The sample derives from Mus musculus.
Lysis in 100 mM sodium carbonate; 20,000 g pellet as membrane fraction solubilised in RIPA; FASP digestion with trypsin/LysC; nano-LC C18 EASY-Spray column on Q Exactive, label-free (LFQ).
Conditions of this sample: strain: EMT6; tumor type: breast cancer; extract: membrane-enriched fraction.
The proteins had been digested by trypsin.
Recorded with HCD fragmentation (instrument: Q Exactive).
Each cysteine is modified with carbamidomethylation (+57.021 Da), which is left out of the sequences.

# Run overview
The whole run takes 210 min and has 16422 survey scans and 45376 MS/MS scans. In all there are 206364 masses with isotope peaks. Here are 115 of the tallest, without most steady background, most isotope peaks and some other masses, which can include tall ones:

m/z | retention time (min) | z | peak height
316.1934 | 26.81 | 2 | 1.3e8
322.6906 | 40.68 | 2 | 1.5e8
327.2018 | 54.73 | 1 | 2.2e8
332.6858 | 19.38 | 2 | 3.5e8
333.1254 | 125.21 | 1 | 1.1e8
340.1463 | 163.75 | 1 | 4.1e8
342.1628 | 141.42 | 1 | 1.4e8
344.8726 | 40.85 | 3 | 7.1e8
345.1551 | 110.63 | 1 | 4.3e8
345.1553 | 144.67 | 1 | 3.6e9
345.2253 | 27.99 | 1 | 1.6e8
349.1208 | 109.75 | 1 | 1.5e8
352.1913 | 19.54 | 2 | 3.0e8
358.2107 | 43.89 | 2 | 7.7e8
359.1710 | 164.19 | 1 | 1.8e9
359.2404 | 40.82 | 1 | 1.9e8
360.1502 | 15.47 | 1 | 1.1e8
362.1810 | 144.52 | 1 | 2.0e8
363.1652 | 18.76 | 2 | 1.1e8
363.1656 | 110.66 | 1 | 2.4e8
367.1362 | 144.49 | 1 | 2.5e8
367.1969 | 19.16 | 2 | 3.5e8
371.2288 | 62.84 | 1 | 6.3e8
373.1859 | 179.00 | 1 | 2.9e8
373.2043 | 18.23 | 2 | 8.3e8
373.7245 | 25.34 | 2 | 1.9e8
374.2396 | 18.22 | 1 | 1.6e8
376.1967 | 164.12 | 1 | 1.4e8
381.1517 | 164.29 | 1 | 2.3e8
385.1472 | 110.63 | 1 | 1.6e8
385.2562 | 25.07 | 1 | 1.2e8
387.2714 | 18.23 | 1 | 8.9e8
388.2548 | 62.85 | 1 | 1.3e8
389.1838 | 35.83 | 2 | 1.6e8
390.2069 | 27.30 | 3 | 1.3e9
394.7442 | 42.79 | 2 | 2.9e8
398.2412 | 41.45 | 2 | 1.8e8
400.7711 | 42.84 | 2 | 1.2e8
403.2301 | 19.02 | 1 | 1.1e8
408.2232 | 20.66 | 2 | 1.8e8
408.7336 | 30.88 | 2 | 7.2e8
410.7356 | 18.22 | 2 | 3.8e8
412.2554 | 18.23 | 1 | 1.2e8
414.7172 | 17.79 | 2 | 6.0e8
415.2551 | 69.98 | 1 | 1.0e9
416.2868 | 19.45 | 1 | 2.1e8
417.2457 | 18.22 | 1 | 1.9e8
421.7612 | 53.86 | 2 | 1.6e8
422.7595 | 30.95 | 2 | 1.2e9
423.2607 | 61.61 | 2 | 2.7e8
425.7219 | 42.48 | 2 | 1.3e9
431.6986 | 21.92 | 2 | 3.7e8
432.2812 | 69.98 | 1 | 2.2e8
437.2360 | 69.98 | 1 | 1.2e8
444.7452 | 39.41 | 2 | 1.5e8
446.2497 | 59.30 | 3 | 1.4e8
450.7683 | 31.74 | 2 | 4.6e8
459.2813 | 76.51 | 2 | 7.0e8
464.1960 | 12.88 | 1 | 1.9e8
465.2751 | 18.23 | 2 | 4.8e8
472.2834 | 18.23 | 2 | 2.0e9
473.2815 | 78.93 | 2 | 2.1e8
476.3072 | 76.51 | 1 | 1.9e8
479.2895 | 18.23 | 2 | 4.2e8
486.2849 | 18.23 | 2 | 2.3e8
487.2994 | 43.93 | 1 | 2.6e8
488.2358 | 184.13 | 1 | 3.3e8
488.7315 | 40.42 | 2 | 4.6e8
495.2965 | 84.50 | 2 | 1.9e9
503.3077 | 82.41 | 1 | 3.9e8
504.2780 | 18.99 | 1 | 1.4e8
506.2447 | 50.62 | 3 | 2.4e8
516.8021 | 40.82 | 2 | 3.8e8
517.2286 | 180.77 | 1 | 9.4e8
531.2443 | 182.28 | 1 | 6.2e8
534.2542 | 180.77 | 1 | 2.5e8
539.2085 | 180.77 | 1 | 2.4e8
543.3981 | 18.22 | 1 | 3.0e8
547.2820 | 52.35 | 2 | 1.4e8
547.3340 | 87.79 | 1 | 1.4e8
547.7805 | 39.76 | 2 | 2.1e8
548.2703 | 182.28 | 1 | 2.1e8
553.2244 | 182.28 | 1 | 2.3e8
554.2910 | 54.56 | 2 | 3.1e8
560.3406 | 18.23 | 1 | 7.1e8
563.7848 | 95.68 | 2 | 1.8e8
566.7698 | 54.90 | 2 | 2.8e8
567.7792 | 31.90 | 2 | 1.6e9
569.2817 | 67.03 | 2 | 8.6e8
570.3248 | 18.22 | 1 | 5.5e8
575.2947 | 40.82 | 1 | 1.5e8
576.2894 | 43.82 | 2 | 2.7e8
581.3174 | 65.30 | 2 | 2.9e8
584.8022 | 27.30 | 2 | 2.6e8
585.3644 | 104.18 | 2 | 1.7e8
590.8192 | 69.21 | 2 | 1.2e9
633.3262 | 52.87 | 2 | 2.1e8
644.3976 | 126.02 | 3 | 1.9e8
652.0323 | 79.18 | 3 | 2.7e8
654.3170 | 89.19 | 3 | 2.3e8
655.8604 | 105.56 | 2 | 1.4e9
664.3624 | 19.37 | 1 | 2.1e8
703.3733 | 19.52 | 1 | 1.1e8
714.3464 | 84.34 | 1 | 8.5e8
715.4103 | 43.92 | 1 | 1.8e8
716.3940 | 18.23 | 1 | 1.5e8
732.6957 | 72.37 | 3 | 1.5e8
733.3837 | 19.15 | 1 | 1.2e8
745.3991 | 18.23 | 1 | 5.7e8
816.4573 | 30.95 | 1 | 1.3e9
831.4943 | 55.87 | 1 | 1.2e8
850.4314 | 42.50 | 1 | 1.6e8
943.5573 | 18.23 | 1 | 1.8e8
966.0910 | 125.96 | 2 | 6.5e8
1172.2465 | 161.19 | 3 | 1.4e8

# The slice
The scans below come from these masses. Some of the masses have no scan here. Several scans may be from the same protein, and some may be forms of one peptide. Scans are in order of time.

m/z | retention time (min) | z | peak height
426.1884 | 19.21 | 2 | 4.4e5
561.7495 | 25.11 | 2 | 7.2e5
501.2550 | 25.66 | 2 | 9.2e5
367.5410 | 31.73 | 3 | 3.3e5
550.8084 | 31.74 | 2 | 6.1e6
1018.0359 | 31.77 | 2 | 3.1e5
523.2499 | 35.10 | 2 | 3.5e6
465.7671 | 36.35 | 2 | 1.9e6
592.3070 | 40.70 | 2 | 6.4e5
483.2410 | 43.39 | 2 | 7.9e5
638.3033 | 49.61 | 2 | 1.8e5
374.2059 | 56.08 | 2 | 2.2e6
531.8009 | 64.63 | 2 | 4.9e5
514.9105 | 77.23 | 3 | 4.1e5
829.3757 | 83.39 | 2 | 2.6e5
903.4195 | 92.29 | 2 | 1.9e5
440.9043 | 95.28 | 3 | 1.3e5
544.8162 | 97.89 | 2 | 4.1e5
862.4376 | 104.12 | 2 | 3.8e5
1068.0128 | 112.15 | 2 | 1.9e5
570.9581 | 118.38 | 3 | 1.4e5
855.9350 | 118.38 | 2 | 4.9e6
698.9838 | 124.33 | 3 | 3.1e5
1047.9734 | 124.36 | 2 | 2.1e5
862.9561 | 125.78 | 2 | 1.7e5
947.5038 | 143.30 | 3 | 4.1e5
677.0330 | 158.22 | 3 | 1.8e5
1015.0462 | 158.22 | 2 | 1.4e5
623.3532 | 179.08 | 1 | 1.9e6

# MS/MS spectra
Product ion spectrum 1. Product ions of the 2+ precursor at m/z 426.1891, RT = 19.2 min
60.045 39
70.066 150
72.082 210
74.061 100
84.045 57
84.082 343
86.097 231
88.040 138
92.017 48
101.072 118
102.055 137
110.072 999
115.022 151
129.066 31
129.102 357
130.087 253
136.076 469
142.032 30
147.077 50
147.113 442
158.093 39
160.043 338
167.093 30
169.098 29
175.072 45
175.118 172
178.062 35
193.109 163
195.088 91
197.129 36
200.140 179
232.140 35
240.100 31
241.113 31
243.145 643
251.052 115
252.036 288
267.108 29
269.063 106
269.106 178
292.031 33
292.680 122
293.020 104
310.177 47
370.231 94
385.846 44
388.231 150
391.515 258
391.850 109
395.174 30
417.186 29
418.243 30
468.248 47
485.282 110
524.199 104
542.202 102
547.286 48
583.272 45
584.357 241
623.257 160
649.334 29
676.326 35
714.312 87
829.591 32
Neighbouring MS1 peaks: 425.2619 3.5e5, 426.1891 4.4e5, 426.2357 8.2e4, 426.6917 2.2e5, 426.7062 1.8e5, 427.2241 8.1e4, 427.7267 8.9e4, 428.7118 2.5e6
Best match: HMDGTYK (prob. 0.98)
From: Transmembrane emp24 domain-containing protein 2 (Tmed2, Q9R0Q3)
Assignments:
m/z 74.061: imm T
m/z 84.082: imm K-NH3
m/z 88.040: imm D
m/z 110.072: imm H
m/z 129.102: y1-H2O
m/z 130.087: y1-NH3
m/z 136.076: imm Y
m/z 147.113: y1
m/z 241.113: a2
m/z 269.106: b2
m/z 310.177: y2
m/z 417.186: precursor-H2O++
m/z 468.248: y4
m/z 524.199: b5-H2O
m/z 542.202: b5
m/z 583.272: y5
m/z 714.312: y6

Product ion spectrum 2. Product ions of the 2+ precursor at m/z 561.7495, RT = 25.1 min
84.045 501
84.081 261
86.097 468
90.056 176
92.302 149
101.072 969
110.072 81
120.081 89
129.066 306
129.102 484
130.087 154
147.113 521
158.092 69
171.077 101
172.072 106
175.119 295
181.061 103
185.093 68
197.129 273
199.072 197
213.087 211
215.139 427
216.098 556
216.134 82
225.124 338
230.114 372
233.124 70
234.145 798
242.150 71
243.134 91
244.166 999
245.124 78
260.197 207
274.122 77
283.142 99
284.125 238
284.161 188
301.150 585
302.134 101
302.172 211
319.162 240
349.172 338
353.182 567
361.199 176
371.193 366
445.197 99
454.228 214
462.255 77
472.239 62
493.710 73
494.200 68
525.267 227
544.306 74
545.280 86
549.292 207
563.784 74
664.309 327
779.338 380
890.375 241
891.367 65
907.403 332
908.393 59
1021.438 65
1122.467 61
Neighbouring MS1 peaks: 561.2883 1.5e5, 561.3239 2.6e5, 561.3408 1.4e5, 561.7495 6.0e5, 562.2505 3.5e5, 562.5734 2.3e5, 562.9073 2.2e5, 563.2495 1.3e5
Best match: TNQDDSLDSK (prob. 0.99)
From: Protein sel-1 homolog 1 (Sel1l, Q9Z2G6)
Assignments:
m/z 84.045: imm Q-NH3
m/z 84.081: imm K-NH3
m/z 86.097: imm L/I
m/z 101.072: imm Q
m/z 129.102: y1-H2O
m/z 130.087: y1-NH3
m/z 147.113: y1
m/z 199.072: b2-NH3
m/z 216.098: b2
m/z 216.134: y2-H2O
m/z 234.145: y2
m/z 349.172: y3
m/z 445.197: y8-H2O++
m/z 462.255: y4
m/z 549.292: y5
m/z 664.309: y6
m/z 779.338: y7
m/z 890.375: y8-NH3
m/z 907.403: y8
m/z 1021.438: y9

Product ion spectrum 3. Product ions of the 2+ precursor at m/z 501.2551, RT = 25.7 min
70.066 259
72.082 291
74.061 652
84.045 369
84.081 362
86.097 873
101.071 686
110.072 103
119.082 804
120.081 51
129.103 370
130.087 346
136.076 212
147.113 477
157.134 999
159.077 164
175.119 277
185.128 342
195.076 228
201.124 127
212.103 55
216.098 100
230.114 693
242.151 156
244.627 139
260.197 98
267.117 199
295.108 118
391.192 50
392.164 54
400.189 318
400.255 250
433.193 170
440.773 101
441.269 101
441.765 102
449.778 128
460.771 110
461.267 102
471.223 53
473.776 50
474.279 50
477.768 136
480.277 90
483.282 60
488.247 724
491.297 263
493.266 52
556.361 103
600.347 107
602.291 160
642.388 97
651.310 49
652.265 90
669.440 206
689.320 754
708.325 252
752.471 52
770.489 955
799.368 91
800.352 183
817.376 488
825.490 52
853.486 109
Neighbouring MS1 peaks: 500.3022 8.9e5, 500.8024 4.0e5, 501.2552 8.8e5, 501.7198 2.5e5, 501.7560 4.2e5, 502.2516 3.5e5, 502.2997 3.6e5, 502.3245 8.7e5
Best match: ALQSNPSER (prob. 0.99)
From: Cd155 (Pvr, Q91WP1)
Assignments:
m/z 70.066: imm P
m/z 84.045: imm E-H2O
m/z 86.097: imm L/I
m/z 101.071: imm Q
m/z 157.134: a2
m/z 175.119: y1
m/z 185.128: b2
m/z 244.627: y4++
m/z 391.192: y3
m/z 400.189: y7-H2O++
m/z 471.223: y4-NH3
m/z 488.247: y4
m/z 602.291: y5
m/z 689.320: y6
m/z 799.368: y7-H2O
m/z 800.352: y7-NH3
m/z 817.376: y7

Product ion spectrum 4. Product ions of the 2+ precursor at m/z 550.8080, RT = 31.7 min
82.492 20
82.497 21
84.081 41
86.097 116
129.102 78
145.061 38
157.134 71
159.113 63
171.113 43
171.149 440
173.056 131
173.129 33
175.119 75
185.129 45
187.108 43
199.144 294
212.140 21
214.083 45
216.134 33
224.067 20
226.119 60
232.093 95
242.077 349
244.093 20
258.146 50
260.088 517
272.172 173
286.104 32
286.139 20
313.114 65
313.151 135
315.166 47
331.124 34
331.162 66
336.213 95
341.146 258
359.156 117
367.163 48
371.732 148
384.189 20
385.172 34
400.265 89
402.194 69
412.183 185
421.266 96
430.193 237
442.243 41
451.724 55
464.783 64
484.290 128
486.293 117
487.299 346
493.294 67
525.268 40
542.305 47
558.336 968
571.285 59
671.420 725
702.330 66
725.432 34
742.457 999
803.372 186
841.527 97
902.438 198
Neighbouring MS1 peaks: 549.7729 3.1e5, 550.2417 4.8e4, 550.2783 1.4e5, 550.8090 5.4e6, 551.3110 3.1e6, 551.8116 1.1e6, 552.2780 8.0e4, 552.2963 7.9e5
Best match: DGSVAIASKPR (prob. 0.99)
From: Succinyl-CoA:3-ketoacid coenzyme A transferase 1, mitochondrial (Oxct1, Q9D0K2)
Assignments:
m/z 84.081: imm K-NH3
m/z 86.097: imm L/I
m/z 145.061: a2
m/z 157.134: internal-AI-CO
m/z 159.113: internal-SV-CO
m/z 171.113: internal-VA
m/z 173.056: b2
m/z 175.119: y1
m/z 185.129: internal-AI
m/z 187.108: internal-SV
m/z 216.134: internal-SK
m/z 232.093: a3
m/z 242.077: b3-H2O
m/z 258.146: internal-SVA
m/z 260.088: b3
m/z 272.172: y2
m/z 315.166: internal-GSVA
m/z 331.162: a4
m/z 336.213: y6++
m/z 341.146: b4-H2O
m/z 359.156: b4
m/z 371.732: y7++
m/z 400.265: y3
m/z 412.183: b5-H2O
m/z 421.266: y8++
m/z 430.193: b5
m/z 464.783: y9++
m/z 484.290: y10-H2O++
m/z 487.299: y4
m/z 493.294: y10++
m/z 525.268: b6-H2O
m/z 558.336: y5
m/z 671.420: y6
m/z 725.432: y7-NH3
m/z 742.457: y7
m/z 841.527: y8
Probable second peptide in the scan: VVVTMEHSAK (2+, m/z 550.79): b2 199.144, y4 442.243, y5 571.285, y7 803.372, y8 902.438

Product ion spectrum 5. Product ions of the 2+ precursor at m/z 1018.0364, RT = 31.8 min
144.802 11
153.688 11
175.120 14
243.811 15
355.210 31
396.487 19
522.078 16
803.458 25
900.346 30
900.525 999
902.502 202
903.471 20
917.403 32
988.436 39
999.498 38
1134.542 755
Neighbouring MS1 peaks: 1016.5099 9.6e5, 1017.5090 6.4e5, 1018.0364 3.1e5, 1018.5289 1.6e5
Best match: unidentified

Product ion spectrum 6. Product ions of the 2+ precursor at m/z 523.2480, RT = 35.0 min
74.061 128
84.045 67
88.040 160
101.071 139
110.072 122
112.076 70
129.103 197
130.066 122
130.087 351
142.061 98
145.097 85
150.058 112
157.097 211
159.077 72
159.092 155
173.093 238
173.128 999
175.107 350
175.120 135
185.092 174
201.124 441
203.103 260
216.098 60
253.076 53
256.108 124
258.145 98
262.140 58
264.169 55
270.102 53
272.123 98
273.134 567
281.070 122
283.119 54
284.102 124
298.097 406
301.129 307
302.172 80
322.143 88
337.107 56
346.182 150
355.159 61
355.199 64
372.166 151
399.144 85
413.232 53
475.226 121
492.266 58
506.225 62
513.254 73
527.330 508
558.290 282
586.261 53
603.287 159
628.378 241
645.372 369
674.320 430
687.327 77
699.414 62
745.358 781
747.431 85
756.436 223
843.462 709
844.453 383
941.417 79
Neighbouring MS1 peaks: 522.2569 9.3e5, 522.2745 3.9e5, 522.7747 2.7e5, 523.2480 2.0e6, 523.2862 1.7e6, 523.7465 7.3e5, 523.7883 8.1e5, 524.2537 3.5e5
Best match: NWAAQEGNR (prob. 0.99)
From: Death domain-containing membrane protein NRADD (Nradd, Q8CJ26)
Assignments:
m/z 84.045: imm E-H2O
m/z 101.071: imm Q
m/z 159.092: imm W
m/z 175.120: y1
m/z 273.134: a2
m/z 283.119: b2-H2O
m/z 284.102: b2-NH3
m/z 301.129: b2
m/z 346.182: y3
m/z 372.166: b3
m/z 475.226: y4
m/z 586.261: y5-NH3
m/z 603.287: y5
m/z 674.320: y6
m/z 745.358: y7
Probable second peptide in the scan: TTSGATPAAIR (2+, m/z 523.29): b2 203.103, y5 527.330, y6 628.378, b8 687.327, y7 699.414, y8 756.436, y9 843.462

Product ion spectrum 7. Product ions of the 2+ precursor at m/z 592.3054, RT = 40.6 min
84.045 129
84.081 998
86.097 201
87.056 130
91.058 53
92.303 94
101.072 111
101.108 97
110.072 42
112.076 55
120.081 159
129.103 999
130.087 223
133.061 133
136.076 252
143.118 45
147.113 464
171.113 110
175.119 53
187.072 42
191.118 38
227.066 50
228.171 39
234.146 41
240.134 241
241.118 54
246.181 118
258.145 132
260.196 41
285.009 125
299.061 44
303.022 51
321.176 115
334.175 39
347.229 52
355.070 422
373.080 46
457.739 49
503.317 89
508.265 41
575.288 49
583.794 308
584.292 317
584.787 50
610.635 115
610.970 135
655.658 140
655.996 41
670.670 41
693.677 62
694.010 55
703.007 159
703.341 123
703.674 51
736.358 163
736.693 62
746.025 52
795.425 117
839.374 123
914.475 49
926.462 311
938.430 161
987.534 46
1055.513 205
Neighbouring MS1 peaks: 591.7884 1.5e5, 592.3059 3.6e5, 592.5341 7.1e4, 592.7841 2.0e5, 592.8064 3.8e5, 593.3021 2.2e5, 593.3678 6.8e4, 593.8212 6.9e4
Best match: KEMYESAVVK (prob. 0.99)
From: Bromodomain adjacent to zinc finger domain protein 1A (Baz1a, O88379)
Assignments:
m/z 84.045: imm E-H2O
m/z 84.081: imm K-NH3
m/z 101.108: a1
m/z 129.103: y1-H2O
m/z 130.087: y1-NH3
m/z 136.076: imm Y
m/z 147.113: y1
m/z 228.171: y2-H2O
m/z 240.134: b2-H2O
m/z 241.118: b2-NH3
m/z 246.181: y2
m/z 258.145: b2
m/z 503.317: y5
m/z 583.794: precursor-NH3++
m/z 584.292: precursor-NH3++ 13C
m/z 795.425: y7
m/z 926.462: y8
m/z 938.430: b8
m/z 1055.513: y9

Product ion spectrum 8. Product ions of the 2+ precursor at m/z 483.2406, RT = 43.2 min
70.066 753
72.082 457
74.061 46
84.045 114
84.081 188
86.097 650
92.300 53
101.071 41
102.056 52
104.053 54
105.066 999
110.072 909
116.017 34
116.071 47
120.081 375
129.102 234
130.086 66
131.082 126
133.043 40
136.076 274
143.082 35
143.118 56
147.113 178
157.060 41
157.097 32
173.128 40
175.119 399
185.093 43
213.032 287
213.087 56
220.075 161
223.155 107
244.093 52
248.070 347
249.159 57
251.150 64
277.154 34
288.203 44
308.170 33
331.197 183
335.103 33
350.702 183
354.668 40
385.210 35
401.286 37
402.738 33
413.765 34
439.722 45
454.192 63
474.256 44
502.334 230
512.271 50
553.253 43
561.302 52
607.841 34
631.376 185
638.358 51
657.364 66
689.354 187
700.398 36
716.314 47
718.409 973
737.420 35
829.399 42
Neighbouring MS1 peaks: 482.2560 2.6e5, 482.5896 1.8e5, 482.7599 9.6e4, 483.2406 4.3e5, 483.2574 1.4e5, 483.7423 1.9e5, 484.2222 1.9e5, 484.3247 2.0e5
Best match: SCSETLLR (prob. 0.99)
From: RRP12-like protein (Rrp12, Q6P5B0)
Assignments:
m/z 74.061: imm T
m/z 84.045: imm E-H2O
m/z 86.097: imm L/I
m/z 102.056: imm E
m/z 133.043: imm C(cam)
m/z 175.119: y1
m/z 220.075: a2
m/z 248.070: b2
m/z 288.203: y2
m/z 335.103: b3
m/z 350.702: y6-H2O++
m/z 401.286: y3
m/z 439.722: y7++
m/z 502.334: y4
m/z 631.376: y5
m/z 700.398: y6-H2O
m/z 718.409: y6

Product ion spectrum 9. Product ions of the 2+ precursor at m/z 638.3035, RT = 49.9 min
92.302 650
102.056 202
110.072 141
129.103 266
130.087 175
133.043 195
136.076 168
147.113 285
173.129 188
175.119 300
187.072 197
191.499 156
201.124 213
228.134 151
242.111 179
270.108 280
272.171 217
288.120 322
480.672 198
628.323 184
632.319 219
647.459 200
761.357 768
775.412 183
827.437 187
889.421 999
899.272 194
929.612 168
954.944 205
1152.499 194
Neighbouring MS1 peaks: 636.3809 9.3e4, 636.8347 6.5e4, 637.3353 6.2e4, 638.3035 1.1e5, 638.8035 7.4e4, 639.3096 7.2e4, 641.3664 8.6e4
Best match: GETVQEICSPR (prob. 0.99)
From: Nuclear pore complex protein Nup98-Nup96 (Nup98, Q6PFD9)
Assignments:
m/z 102.056: imm E
m/z 133.043: imm C(cam)
m/z 173.129: internal-TV-CO
m/z 175.119: y1
m/z 187.072: b2
m/z 201.124: internal-TV
m/z 228.134: internal-VQ
m/z 270.108: b3-H2O
m/z 272.171: y2
m/z 288.120: b3
m/z 632.319: y5
m/z 761.357: y6
m/z 889.421: y7

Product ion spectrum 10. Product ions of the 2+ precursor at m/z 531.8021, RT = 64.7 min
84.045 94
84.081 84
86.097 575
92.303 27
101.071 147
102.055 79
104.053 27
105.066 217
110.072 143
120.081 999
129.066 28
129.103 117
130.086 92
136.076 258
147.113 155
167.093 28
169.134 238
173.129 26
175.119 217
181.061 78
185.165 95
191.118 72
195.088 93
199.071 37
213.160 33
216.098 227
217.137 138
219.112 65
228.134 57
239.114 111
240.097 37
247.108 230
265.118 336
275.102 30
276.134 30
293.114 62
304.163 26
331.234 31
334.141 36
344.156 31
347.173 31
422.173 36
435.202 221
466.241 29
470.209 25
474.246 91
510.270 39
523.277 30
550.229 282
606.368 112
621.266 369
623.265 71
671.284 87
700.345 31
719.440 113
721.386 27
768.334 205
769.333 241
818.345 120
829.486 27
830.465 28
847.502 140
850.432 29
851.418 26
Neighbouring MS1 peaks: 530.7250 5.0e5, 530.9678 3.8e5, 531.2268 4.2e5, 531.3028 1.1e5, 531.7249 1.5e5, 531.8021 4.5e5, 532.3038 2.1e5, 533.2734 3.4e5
Best match: SQQIFQAIK (prob. 0.98)
From: MICOS complex subunit Mic27 (Apool, Q78IK4)
Assignments:
m/z 84.045: imm Q-NH3
m/z 84.081: imm K-NH3
m/z 86.097: imm L/I
m/z 101.071: imm Q
m/z 120.081: imm F
m/z 129.103: y1-H2O
m/z 130.086: y1-NH3
m/z 147.113: y1
m/z 199.071: b2-NH3
m/z 216.098: b2
m/z 331.234: y3
m/z 344.156: b3
m/z 347.173: internal-FQA
m/z 606.368: y5
m/z 719.440: y6
m/z 830.465: y7-NH3
m/z 847.502: y7

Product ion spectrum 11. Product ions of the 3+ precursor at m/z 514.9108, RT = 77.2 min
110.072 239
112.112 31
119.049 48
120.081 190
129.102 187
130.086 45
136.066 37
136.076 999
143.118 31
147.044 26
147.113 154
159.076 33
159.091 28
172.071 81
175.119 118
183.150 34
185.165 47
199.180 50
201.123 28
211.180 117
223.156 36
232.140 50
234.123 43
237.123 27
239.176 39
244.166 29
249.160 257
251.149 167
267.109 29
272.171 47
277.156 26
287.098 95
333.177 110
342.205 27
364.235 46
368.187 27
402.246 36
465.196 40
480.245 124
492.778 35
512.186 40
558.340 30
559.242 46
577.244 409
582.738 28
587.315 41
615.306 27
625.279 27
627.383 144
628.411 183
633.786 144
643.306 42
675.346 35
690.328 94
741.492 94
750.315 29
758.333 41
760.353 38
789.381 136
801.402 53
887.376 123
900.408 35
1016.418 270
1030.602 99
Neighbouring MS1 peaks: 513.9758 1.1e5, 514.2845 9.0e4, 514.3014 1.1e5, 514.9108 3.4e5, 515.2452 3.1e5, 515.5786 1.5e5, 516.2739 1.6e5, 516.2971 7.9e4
Best match: YLLHEEDYFGEK (prob. 0.99)
From: Dihydroxyacetone phosphate acyltransferase (Gnpat, P98192)
Assignments:
m/z 110.072: imm H
m/z 120.081: imm F
m/z 129.102: y1-H2O
m/z 130.086: y1-NH3
m/z 136.076: imm Y
m/z 147.113: y1
m/z 223.156: internal-LH-CO
m/z 249.160: a2
m/z 251.149: internal-LH
m/z 267.109: internal-HE
m/z 277.156: b2
m/z 333.177: y3
m/z 364.235: internal-LLH
m/z 480.245: y4
m/z 577.244: y9++
m/z 625.279: b10-H2O++
m/z 633.786: y10++
m/z 643.306: y5
m/z 690.328: y11++
m/z 758.333: y6
m/z 887.376: y7
m/z 900.408: b7
m/z 1016.418: y8

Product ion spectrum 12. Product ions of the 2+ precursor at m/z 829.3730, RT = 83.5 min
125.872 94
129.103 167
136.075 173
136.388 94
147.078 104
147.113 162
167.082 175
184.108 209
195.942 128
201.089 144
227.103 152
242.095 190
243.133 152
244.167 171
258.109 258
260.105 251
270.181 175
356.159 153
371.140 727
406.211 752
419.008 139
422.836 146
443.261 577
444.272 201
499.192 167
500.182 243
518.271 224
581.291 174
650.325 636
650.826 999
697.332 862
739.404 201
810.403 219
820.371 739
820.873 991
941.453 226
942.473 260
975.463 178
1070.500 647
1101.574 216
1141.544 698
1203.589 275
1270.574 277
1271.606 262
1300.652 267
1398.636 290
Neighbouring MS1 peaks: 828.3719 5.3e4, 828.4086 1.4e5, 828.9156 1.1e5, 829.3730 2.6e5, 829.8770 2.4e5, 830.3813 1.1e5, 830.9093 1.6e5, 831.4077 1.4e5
Best match: QMQEAEMIYQAGMK (prob. 0.99)
From: Protein sel-1 homolog 1 (Sel1l, Q9Z2G6)
Assignments:
m/z 129.103: y1-H2O
m/z 136.075: imm Y
m/z 147.113: y1
m/z 242.095: b2-H2O
m/z 258.109: internal-QE
m/z 260.105: b2
m/z 371.140: b3-NH3
m/z 406.211: y4
m/z 499.192: b4-H2O
m/z 500.182: b4-NH3
m/z 697.332: y6
m/z 820.371: precursor-H2O++
m/z 820.873: precursor-H2O++ 13C
m/z 941.453: y8
m/z 1070.500: y9
m/z 1141.544: y10
m/z 1270.574: y11
m/z 1398.636: y12

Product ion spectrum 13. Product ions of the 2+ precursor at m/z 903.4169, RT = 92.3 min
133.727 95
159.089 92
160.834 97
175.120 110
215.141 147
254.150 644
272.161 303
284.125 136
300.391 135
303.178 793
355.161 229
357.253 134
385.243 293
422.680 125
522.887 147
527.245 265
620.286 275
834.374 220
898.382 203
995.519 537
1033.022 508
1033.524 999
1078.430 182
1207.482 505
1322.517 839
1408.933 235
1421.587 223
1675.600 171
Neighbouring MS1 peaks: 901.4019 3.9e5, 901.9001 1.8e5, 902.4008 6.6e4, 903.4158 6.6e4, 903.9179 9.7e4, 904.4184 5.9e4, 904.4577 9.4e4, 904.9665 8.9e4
Best match: ASLLVDEEDVDAMDQR (prob. 0.99)
From: Nuclear pore complex protein Nup98-Nup96 (Nup98, Q6PFD9)
Assignments:
m/z 175.120: y1
m/z 254.150: b3-H2O
m/z 272.161: b3
m/z 303.178: y2
m/z 385.243: b4
m/z 620.286: y5
m/z 834.374: y7
m/z 1078.430: y9
m/z 1207.482: y10
m/z 1322.517: y11
m/z 1421.587: y12

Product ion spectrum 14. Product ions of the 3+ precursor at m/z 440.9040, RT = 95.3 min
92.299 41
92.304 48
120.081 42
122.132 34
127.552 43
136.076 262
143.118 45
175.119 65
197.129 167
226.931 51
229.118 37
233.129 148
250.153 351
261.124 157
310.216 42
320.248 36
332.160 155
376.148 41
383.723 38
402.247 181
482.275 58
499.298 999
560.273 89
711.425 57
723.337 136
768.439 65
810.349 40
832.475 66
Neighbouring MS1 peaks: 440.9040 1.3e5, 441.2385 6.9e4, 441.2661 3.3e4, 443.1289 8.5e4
Best match: LDPYAYVPLNR (prob. 0.99)
From: RRP12-like protein (Rrp12, Q6P5B0)
Assignments:
m/z 136.076: imm Y
m/z 175.119: y1
m/z 197.129: internal-VP
m/z 229.118: b2
m/z 233.129: internal-PY-CO
m/z 250.153: y4++
m/z 261.124: internal-PY
m/z 332.160: internal-PYA
m/z 376.148: internal-DPY
m/z 402.247: y3
m/z 482.275: y4-NH3
m/z 499.298: y4
m/z 560.273: b5
m/z 723.337: b6
m/z 832.475: y7

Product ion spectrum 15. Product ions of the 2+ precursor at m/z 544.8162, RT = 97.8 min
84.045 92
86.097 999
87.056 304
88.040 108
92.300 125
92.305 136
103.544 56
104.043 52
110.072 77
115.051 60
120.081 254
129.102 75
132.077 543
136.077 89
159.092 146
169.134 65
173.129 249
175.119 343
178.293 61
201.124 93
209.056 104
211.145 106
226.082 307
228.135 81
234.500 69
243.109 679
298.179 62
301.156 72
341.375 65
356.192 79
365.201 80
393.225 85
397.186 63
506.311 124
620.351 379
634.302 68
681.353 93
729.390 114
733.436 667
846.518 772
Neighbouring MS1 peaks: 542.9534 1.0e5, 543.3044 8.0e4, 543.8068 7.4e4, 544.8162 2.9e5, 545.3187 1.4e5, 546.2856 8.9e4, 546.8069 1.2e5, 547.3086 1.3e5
Best match: NQLLNIFAR (prob. 0.99)
From: Dihydroxyacetone phosphate acyltransferase (Gnpat, P98192)
Assignments:
m/z 84.045: imm Q-NH3
m/z 86.097: imm L/I
m/z 87.056: a1
m/z 120.081: imm F
m/z 175.119: y1
m/z 226.082: b2-NH3
m/z 228.135: internal-LN
m/z 243.109: b2
m/z 356.192: b3
m/z 393.225: y3
m/z 506.311: y4
m/z 620.351: y5
m/z 733.436: y6
m/z 846.518: y7

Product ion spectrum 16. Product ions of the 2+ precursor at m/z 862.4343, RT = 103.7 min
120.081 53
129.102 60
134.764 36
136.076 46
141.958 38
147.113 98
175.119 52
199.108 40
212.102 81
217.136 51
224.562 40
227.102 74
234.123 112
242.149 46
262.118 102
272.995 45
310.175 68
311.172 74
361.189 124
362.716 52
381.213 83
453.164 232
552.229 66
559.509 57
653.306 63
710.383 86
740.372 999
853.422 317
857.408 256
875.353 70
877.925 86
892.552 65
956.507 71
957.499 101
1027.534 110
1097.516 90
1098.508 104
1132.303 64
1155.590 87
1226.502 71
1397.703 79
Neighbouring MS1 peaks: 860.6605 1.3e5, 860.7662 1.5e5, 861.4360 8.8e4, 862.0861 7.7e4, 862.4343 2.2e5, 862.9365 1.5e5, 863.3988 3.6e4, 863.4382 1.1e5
Best match: QPEDVQAFVTEVAYK (prob. 0.99)
From: Dihydroxyacetone phosphate acyltransferase (Gnpat, P98192)
Assignments:
m/z 120.081: imm F
m/z 129.102: y1-H2O
m/z 136.076: imm Y
m/z 147.113: y1
m/z 310.175: y2
m/z 381.213: y3
m/z 453.164: b4-NH3
m/z 552.229: b5-NH3
m/z 710.383: y6
m/z 853.422: precursor-H2O++
m/z 956.507: y8
m/z 1027.534: y9
m/z 1097.516: b10-H2O
m/z 1098.508: b10-NH3
m/z 1155.590: y10

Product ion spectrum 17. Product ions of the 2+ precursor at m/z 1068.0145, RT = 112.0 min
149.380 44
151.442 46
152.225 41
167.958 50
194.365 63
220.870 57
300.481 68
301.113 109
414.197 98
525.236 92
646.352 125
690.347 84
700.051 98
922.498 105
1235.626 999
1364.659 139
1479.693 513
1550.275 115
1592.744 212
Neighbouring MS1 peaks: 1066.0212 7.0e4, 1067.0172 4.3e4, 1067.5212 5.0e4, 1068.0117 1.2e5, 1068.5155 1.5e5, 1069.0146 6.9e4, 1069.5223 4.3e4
Best match: ELDGQLDEPSEYIQTLER (prob. 0.90)
From: Nuclear pore complex protein Nup98-Nup96 (Nup98, Q6PFD9)
Assignments:
m/z 301.113: internal-DGQ
m/z 414.197: internal-LDGQ
m/z 646.352: y5
m/z 922.498: y7
m/z 1235.626: y10
m/z 1364.659: y11
m/z 1479.693: y12

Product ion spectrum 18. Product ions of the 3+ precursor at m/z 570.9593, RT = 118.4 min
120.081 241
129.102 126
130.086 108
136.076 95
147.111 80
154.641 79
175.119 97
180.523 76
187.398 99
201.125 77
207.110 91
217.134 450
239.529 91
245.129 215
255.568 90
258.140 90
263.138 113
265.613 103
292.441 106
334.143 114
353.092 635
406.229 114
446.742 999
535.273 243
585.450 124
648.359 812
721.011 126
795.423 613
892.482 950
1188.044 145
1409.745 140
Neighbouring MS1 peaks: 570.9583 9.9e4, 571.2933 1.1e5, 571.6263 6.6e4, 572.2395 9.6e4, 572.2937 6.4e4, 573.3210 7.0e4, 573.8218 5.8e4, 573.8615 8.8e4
Best match: EFADSLGVPFLETSAK (prob. 0.90)
From: Ras-related protein Rab-1B (Rab1b, Q9D1G1)
Assignments:
m/z 120.081: imm F
m/z 129.102: y1-H2O
m/z 130.086: y1-NH3
m/z 147.111: y1
m/z 201.125: y2-NH3
m/z 217.134: internal-PF-CO
m/z 245.129: internal-PF
m/z 406.229: y4
m/z 446.742: y8++
m/z 535.273: y5
m/z 648.359: y6
m/z 795.423: y7
m/z 892.482: y8

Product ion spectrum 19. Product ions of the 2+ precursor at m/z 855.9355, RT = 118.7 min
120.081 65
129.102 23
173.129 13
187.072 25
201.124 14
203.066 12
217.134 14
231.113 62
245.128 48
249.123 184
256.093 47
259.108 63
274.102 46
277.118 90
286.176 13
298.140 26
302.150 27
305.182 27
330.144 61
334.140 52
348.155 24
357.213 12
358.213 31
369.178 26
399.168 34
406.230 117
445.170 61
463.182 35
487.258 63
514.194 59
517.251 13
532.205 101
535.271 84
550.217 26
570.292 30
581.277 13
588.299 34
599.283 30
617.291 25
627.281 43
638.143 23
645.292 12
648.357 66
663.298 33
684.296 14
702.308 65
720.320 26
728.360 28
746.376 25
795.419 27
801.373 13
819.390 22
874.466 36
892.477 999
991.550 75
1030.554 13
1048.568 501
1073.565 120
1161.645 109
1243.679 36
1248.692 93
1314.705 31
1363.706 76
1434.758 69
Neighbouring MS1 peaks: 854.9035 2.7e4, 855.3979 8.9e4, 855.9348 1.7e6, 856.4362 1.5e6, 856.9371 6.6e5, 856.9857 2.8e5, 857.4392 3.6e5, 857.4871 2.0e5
Same neutral mass as scan 18, in a different charge state and at about the same time. The peaks in common include that scan's y4, y5, y6, y7 and y8.
Best match: EFADSLGVPFLETSAK (prob. 0.99)
From: Ras-related protein Rab-1B (Rab1b, Q9D1G1)
Assignments:
m/z 120.081: imm F
m/z 129.102: y1-H2O
m/z 187.072: internal-AD
m/z 201.124: y2-NH3
m/z 203.066: internal-DS
m/z 217.134: internal-PF-CO
m/z 245.128: internal-PF
m/z 249.123: a2
m/z 256.093: internal-ADS-H2O
m/z 259.108: b2-H2O
m/z 274.102: internal-ADS
m/z 277.118: b2
m/z 305.182: y3
m/z 330.144: b3-H2O
m/z 334.140: internal-FAD
m/z 348.155: b3
m/z 357.213: internal-SLGV
m/z 358.213: internal-PFL
m/z 406.230: y4
m/z 445.170: b4-H2O
m/z 463.182: b4
m/z 487.258: internal-PFLE
m/z 532.205: b5-H2O
m/z 535.271: y5
m/z 550.217: b5
m/z 588.299: internal-PFLET
m/z 645.292: b6-H2O
m/z 648.357: y6
m/z 663.298: b6
m/z 702.308: b7-H2O
m/z 720.320: b7
m/z 795.419: y7
m/z 801.373: b8-H2O
m/z 819.390: b8
m/z 874.466: y8-H2O
m/z 892.477: y8
m/z 991.550: y9
m/z 1030.554: y10-H2O
m/z 1048.568: y10
m/z 1161.645: y11
m/z 1248.692: y12
m/z 1363.706: y13
m/z 1434.758: y14

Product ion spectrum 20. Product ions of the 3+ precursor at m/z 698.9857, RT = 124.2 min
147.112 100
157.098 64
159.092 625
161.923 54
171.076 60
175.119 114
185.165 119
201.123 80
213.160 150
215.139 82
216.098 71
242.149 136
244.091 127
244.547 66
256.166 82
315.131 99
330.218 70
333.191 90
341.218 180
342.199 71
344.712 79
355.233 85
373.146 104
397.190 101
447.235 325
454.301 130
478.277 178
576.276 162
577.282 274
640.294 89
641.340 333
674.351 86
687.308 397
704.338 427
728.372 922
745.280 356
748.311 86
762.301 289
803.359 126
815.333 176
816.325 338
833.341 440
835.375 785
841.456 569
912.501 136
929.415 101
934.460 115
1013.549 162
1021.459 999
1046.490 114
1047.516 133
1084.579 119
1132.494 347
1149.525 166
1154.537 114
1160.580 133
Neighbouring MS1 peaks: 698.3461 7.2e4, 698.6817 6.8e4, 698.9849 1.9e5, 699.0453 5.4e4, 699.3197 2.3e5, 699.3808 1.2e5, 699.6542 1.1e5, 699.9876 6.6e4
Best match: QFNENEAIQWMQENWK (prob. 0.99)
From: Very long chain fatty acid elongase 6 (Elovl6, Q920L5)
Assignments:
m/z 147.112: y1
m/z 159.092: imm W
m/z 216.098: internal-NE-CO
m/z 242.149: internal-IQ
m/z 244.091: internal-NE
m/z 315.131: internal-NEA
m/z 333.191: y2
m/z 373.146: b3-NH3
m/z 447.235: y3
m/z 576.276: y4
m/z 687.308: y5-NH3
m/z 704.338: y5
m/z 745.280: b6-NH3
m/z 762.301: b6
m/z 815.333: b7-H2O
m/z 816.325: b7-NH3
m/z 833.341: b7
m/z 835.375: y6
m/z 929.415: b8-NH3
m/z 1021.459: y7
m/z 1132.494: y8-NH3
m/z 1149.525: y8

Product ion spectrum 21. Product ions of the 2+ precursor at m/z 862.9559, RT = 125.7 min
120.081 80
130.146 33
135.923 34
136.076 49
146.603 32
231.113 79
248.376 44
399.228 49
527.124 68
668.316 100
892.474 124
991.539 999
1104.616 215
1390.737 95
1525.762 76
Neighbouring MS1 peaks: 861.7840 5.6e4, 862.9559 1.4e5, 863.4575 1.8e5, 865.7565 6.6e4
Best match: FTSPSTLPLISFMQR (prob. 0.60); none of these (prob. 0.40)
From: Nucleolar complex protein 2 homolog (Noc2l, Q9WV70), if the peptide is right
Assignments:
m/z 120.081: imm F
m/z 231.113: b2-H2O
m/z 668.316: y5
m/z 991.539: y8
m/z 1104.616: y9

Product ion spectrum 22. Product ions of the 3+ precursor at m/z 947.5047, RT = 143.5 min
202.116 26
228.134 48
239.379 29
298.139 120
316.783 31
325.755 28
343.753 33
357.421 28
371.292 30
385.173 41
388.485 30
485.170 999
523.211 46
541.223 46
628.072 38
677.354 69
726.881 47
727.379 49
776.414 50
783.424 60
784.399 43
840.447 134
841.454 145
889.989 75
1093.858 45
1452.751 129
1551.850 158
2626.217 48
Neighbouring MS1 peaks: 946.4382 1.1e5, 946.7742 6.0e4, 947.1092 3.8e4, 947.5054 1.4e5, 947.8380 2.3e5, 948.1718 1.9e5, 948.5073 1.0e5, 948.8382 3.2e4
Best match: VLEDALAAIGREDVVQVLSSPAESSSVV (prob. 0.60); none of these (prob. 0.40)
From: Death domain-containing membrane protein NRADD (Nradd, Q8CJ26), if the peptide is right
Assignments:
m/z 298.139: internal-PAE
m/z 385.173: internal-SPAE
m/z 677.354: b13++
m/z 726.881: b14++
m/z 727.379: b14++ 13C
m/z 776.414: b15++
m/z 783.424: b8
m/z 840.447: b16++
m/z 889.989: b17++
m/z 1452.751: b14
m/z 1551.850: b15

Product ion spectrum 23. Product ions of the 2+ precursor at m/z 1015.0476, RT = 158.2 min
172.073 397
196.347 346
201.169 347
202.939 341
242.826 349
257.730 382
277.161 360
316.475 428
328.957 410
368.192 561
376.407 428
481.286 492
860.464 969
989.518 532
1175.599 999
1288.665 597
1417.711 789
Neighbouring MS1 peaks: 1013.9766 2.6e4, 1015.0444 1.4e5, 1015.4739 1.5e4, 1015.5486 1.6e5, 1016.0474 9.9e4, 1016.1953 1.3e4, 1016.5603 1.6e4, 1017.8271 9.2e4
Best match: NGLTLIELWEGLTVDDIK (prob. 0.90)
From: Succinyl-CoA:3-ketoacid coenzyme A transferase 1, mitochondrial (Oxct1, Q9D0K2)
Assignments:
m/z 172.073: b2
m/z 368.192: b4-H2O
m/z 481.286: b5-H2O
m/z 860.464: y8
m/z 989.518: y9
m/z 1175.599: y10
m/z 1288.665: y11
m/z 1417.711: y12

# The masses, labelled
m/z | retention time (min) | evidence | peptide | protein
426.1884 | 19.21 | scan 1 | HMDGTYK | Tmed2
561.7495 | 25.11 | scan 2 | TNQDDSLDSK | Sel1l
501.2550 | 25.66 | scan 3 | ALQSNPSER | Pvr
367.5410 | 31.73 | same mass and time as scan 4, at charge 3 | DGSVAIASKPR | Oxct1
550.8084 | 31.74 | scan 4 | DGSVAIASKPR | Oxct1
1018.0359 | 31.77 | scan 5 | unassigned | -
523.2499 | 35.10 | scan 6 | NWAAQEGNR | Nradd
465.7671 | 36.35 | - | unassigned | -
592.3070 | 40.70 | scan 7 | KEMYESAVVK | Baz1a
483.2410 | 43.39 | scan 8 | SCSETLLR | Rrp12
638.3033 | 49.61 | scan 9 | GETVQEICSPR | Nup98
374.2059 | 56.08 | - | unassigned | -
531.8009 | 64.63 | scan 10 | SQQIFQAIK | Apool
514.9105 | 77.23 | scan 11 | YLLHEEDYFGEK | Gnpat
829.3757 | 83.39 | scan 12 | QMQEAEMIYQAGMK | Sel1l
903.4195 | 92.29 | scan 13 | ASLLVDEEDVDAMDQR | Nup98
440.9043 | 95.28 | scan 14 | LDPYAYVPLNR | Rrp12
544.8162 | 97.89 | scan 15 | NQLLNIFAR | Gnpat
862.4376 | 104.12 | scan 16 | QPEDVQAFVTEVAYK | Gnpat
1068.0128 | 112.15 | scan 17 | ELDGQLDEPSEYIQTLER | Nup98
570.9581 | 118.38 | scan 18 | EFADSLGVPFLETSAK | Rab1b
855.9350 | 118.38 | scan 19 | EFADSLGVPFLETSAK | Rab1b
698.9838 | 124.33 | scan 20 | QFNENEAIQWMQENWK | Elovl6
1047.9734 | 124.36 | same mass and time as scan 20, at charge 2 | QFNENEAIQWMQENWK | Elovl6
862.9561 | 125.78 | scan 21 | FTSPSTLPLISFMQR (uncertain) | Noc2l, if the peptide is right
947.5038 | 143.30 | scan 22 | VLEDALAAIGREDVVQVLSSPAESSSVV (uncertain) | Nradd, if the peptide is right
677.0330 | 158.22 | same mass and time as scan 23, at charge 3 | NGLTLIELWEGLTVDDIK | Oxct1
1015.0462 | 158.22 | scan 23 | NGLTLIELWEGLTVDDIK | Oxct1
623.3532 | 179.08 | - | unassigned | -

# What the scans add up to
- Scans 2 and 12: 2 peptides of Protein sel-1 homolog 1 (Sel1l, Q9Z2G6). These scans cover residues 28-37 and 175-188 of its 790 residues.
- Scans 4 and 23: 2 peptides of Succinyl-CoA:3-ketoacid coenzyme A transferase 1, mitochondrial (Oxct1, Q9D0K2). These scans cover residues 177-187 and 482-499 of its 520 residues.
- Scans 8 and 14: 2 peptides of RRP12-like protein (Rrp12, Q6P5B0). These scans cover residues 326-333 and 1245-1255 of its 1295 residues.
- Scans 9, 13 and 17: 3 peptides of Nuclear pore complex protein Nup98-Nup96 (Nup98, Q6PFD9). These scans cover residues 996-1011, 1019-1029 and 1284-1301 of its 1816 residues.
- Scans 11, 15 and 16: 3 peptides of Dihydroxyacetone phosphate acyltransferase (Gnpat, P98192). These scans cover residues 357-371, 482-490 and 585-596 of its 678 residues.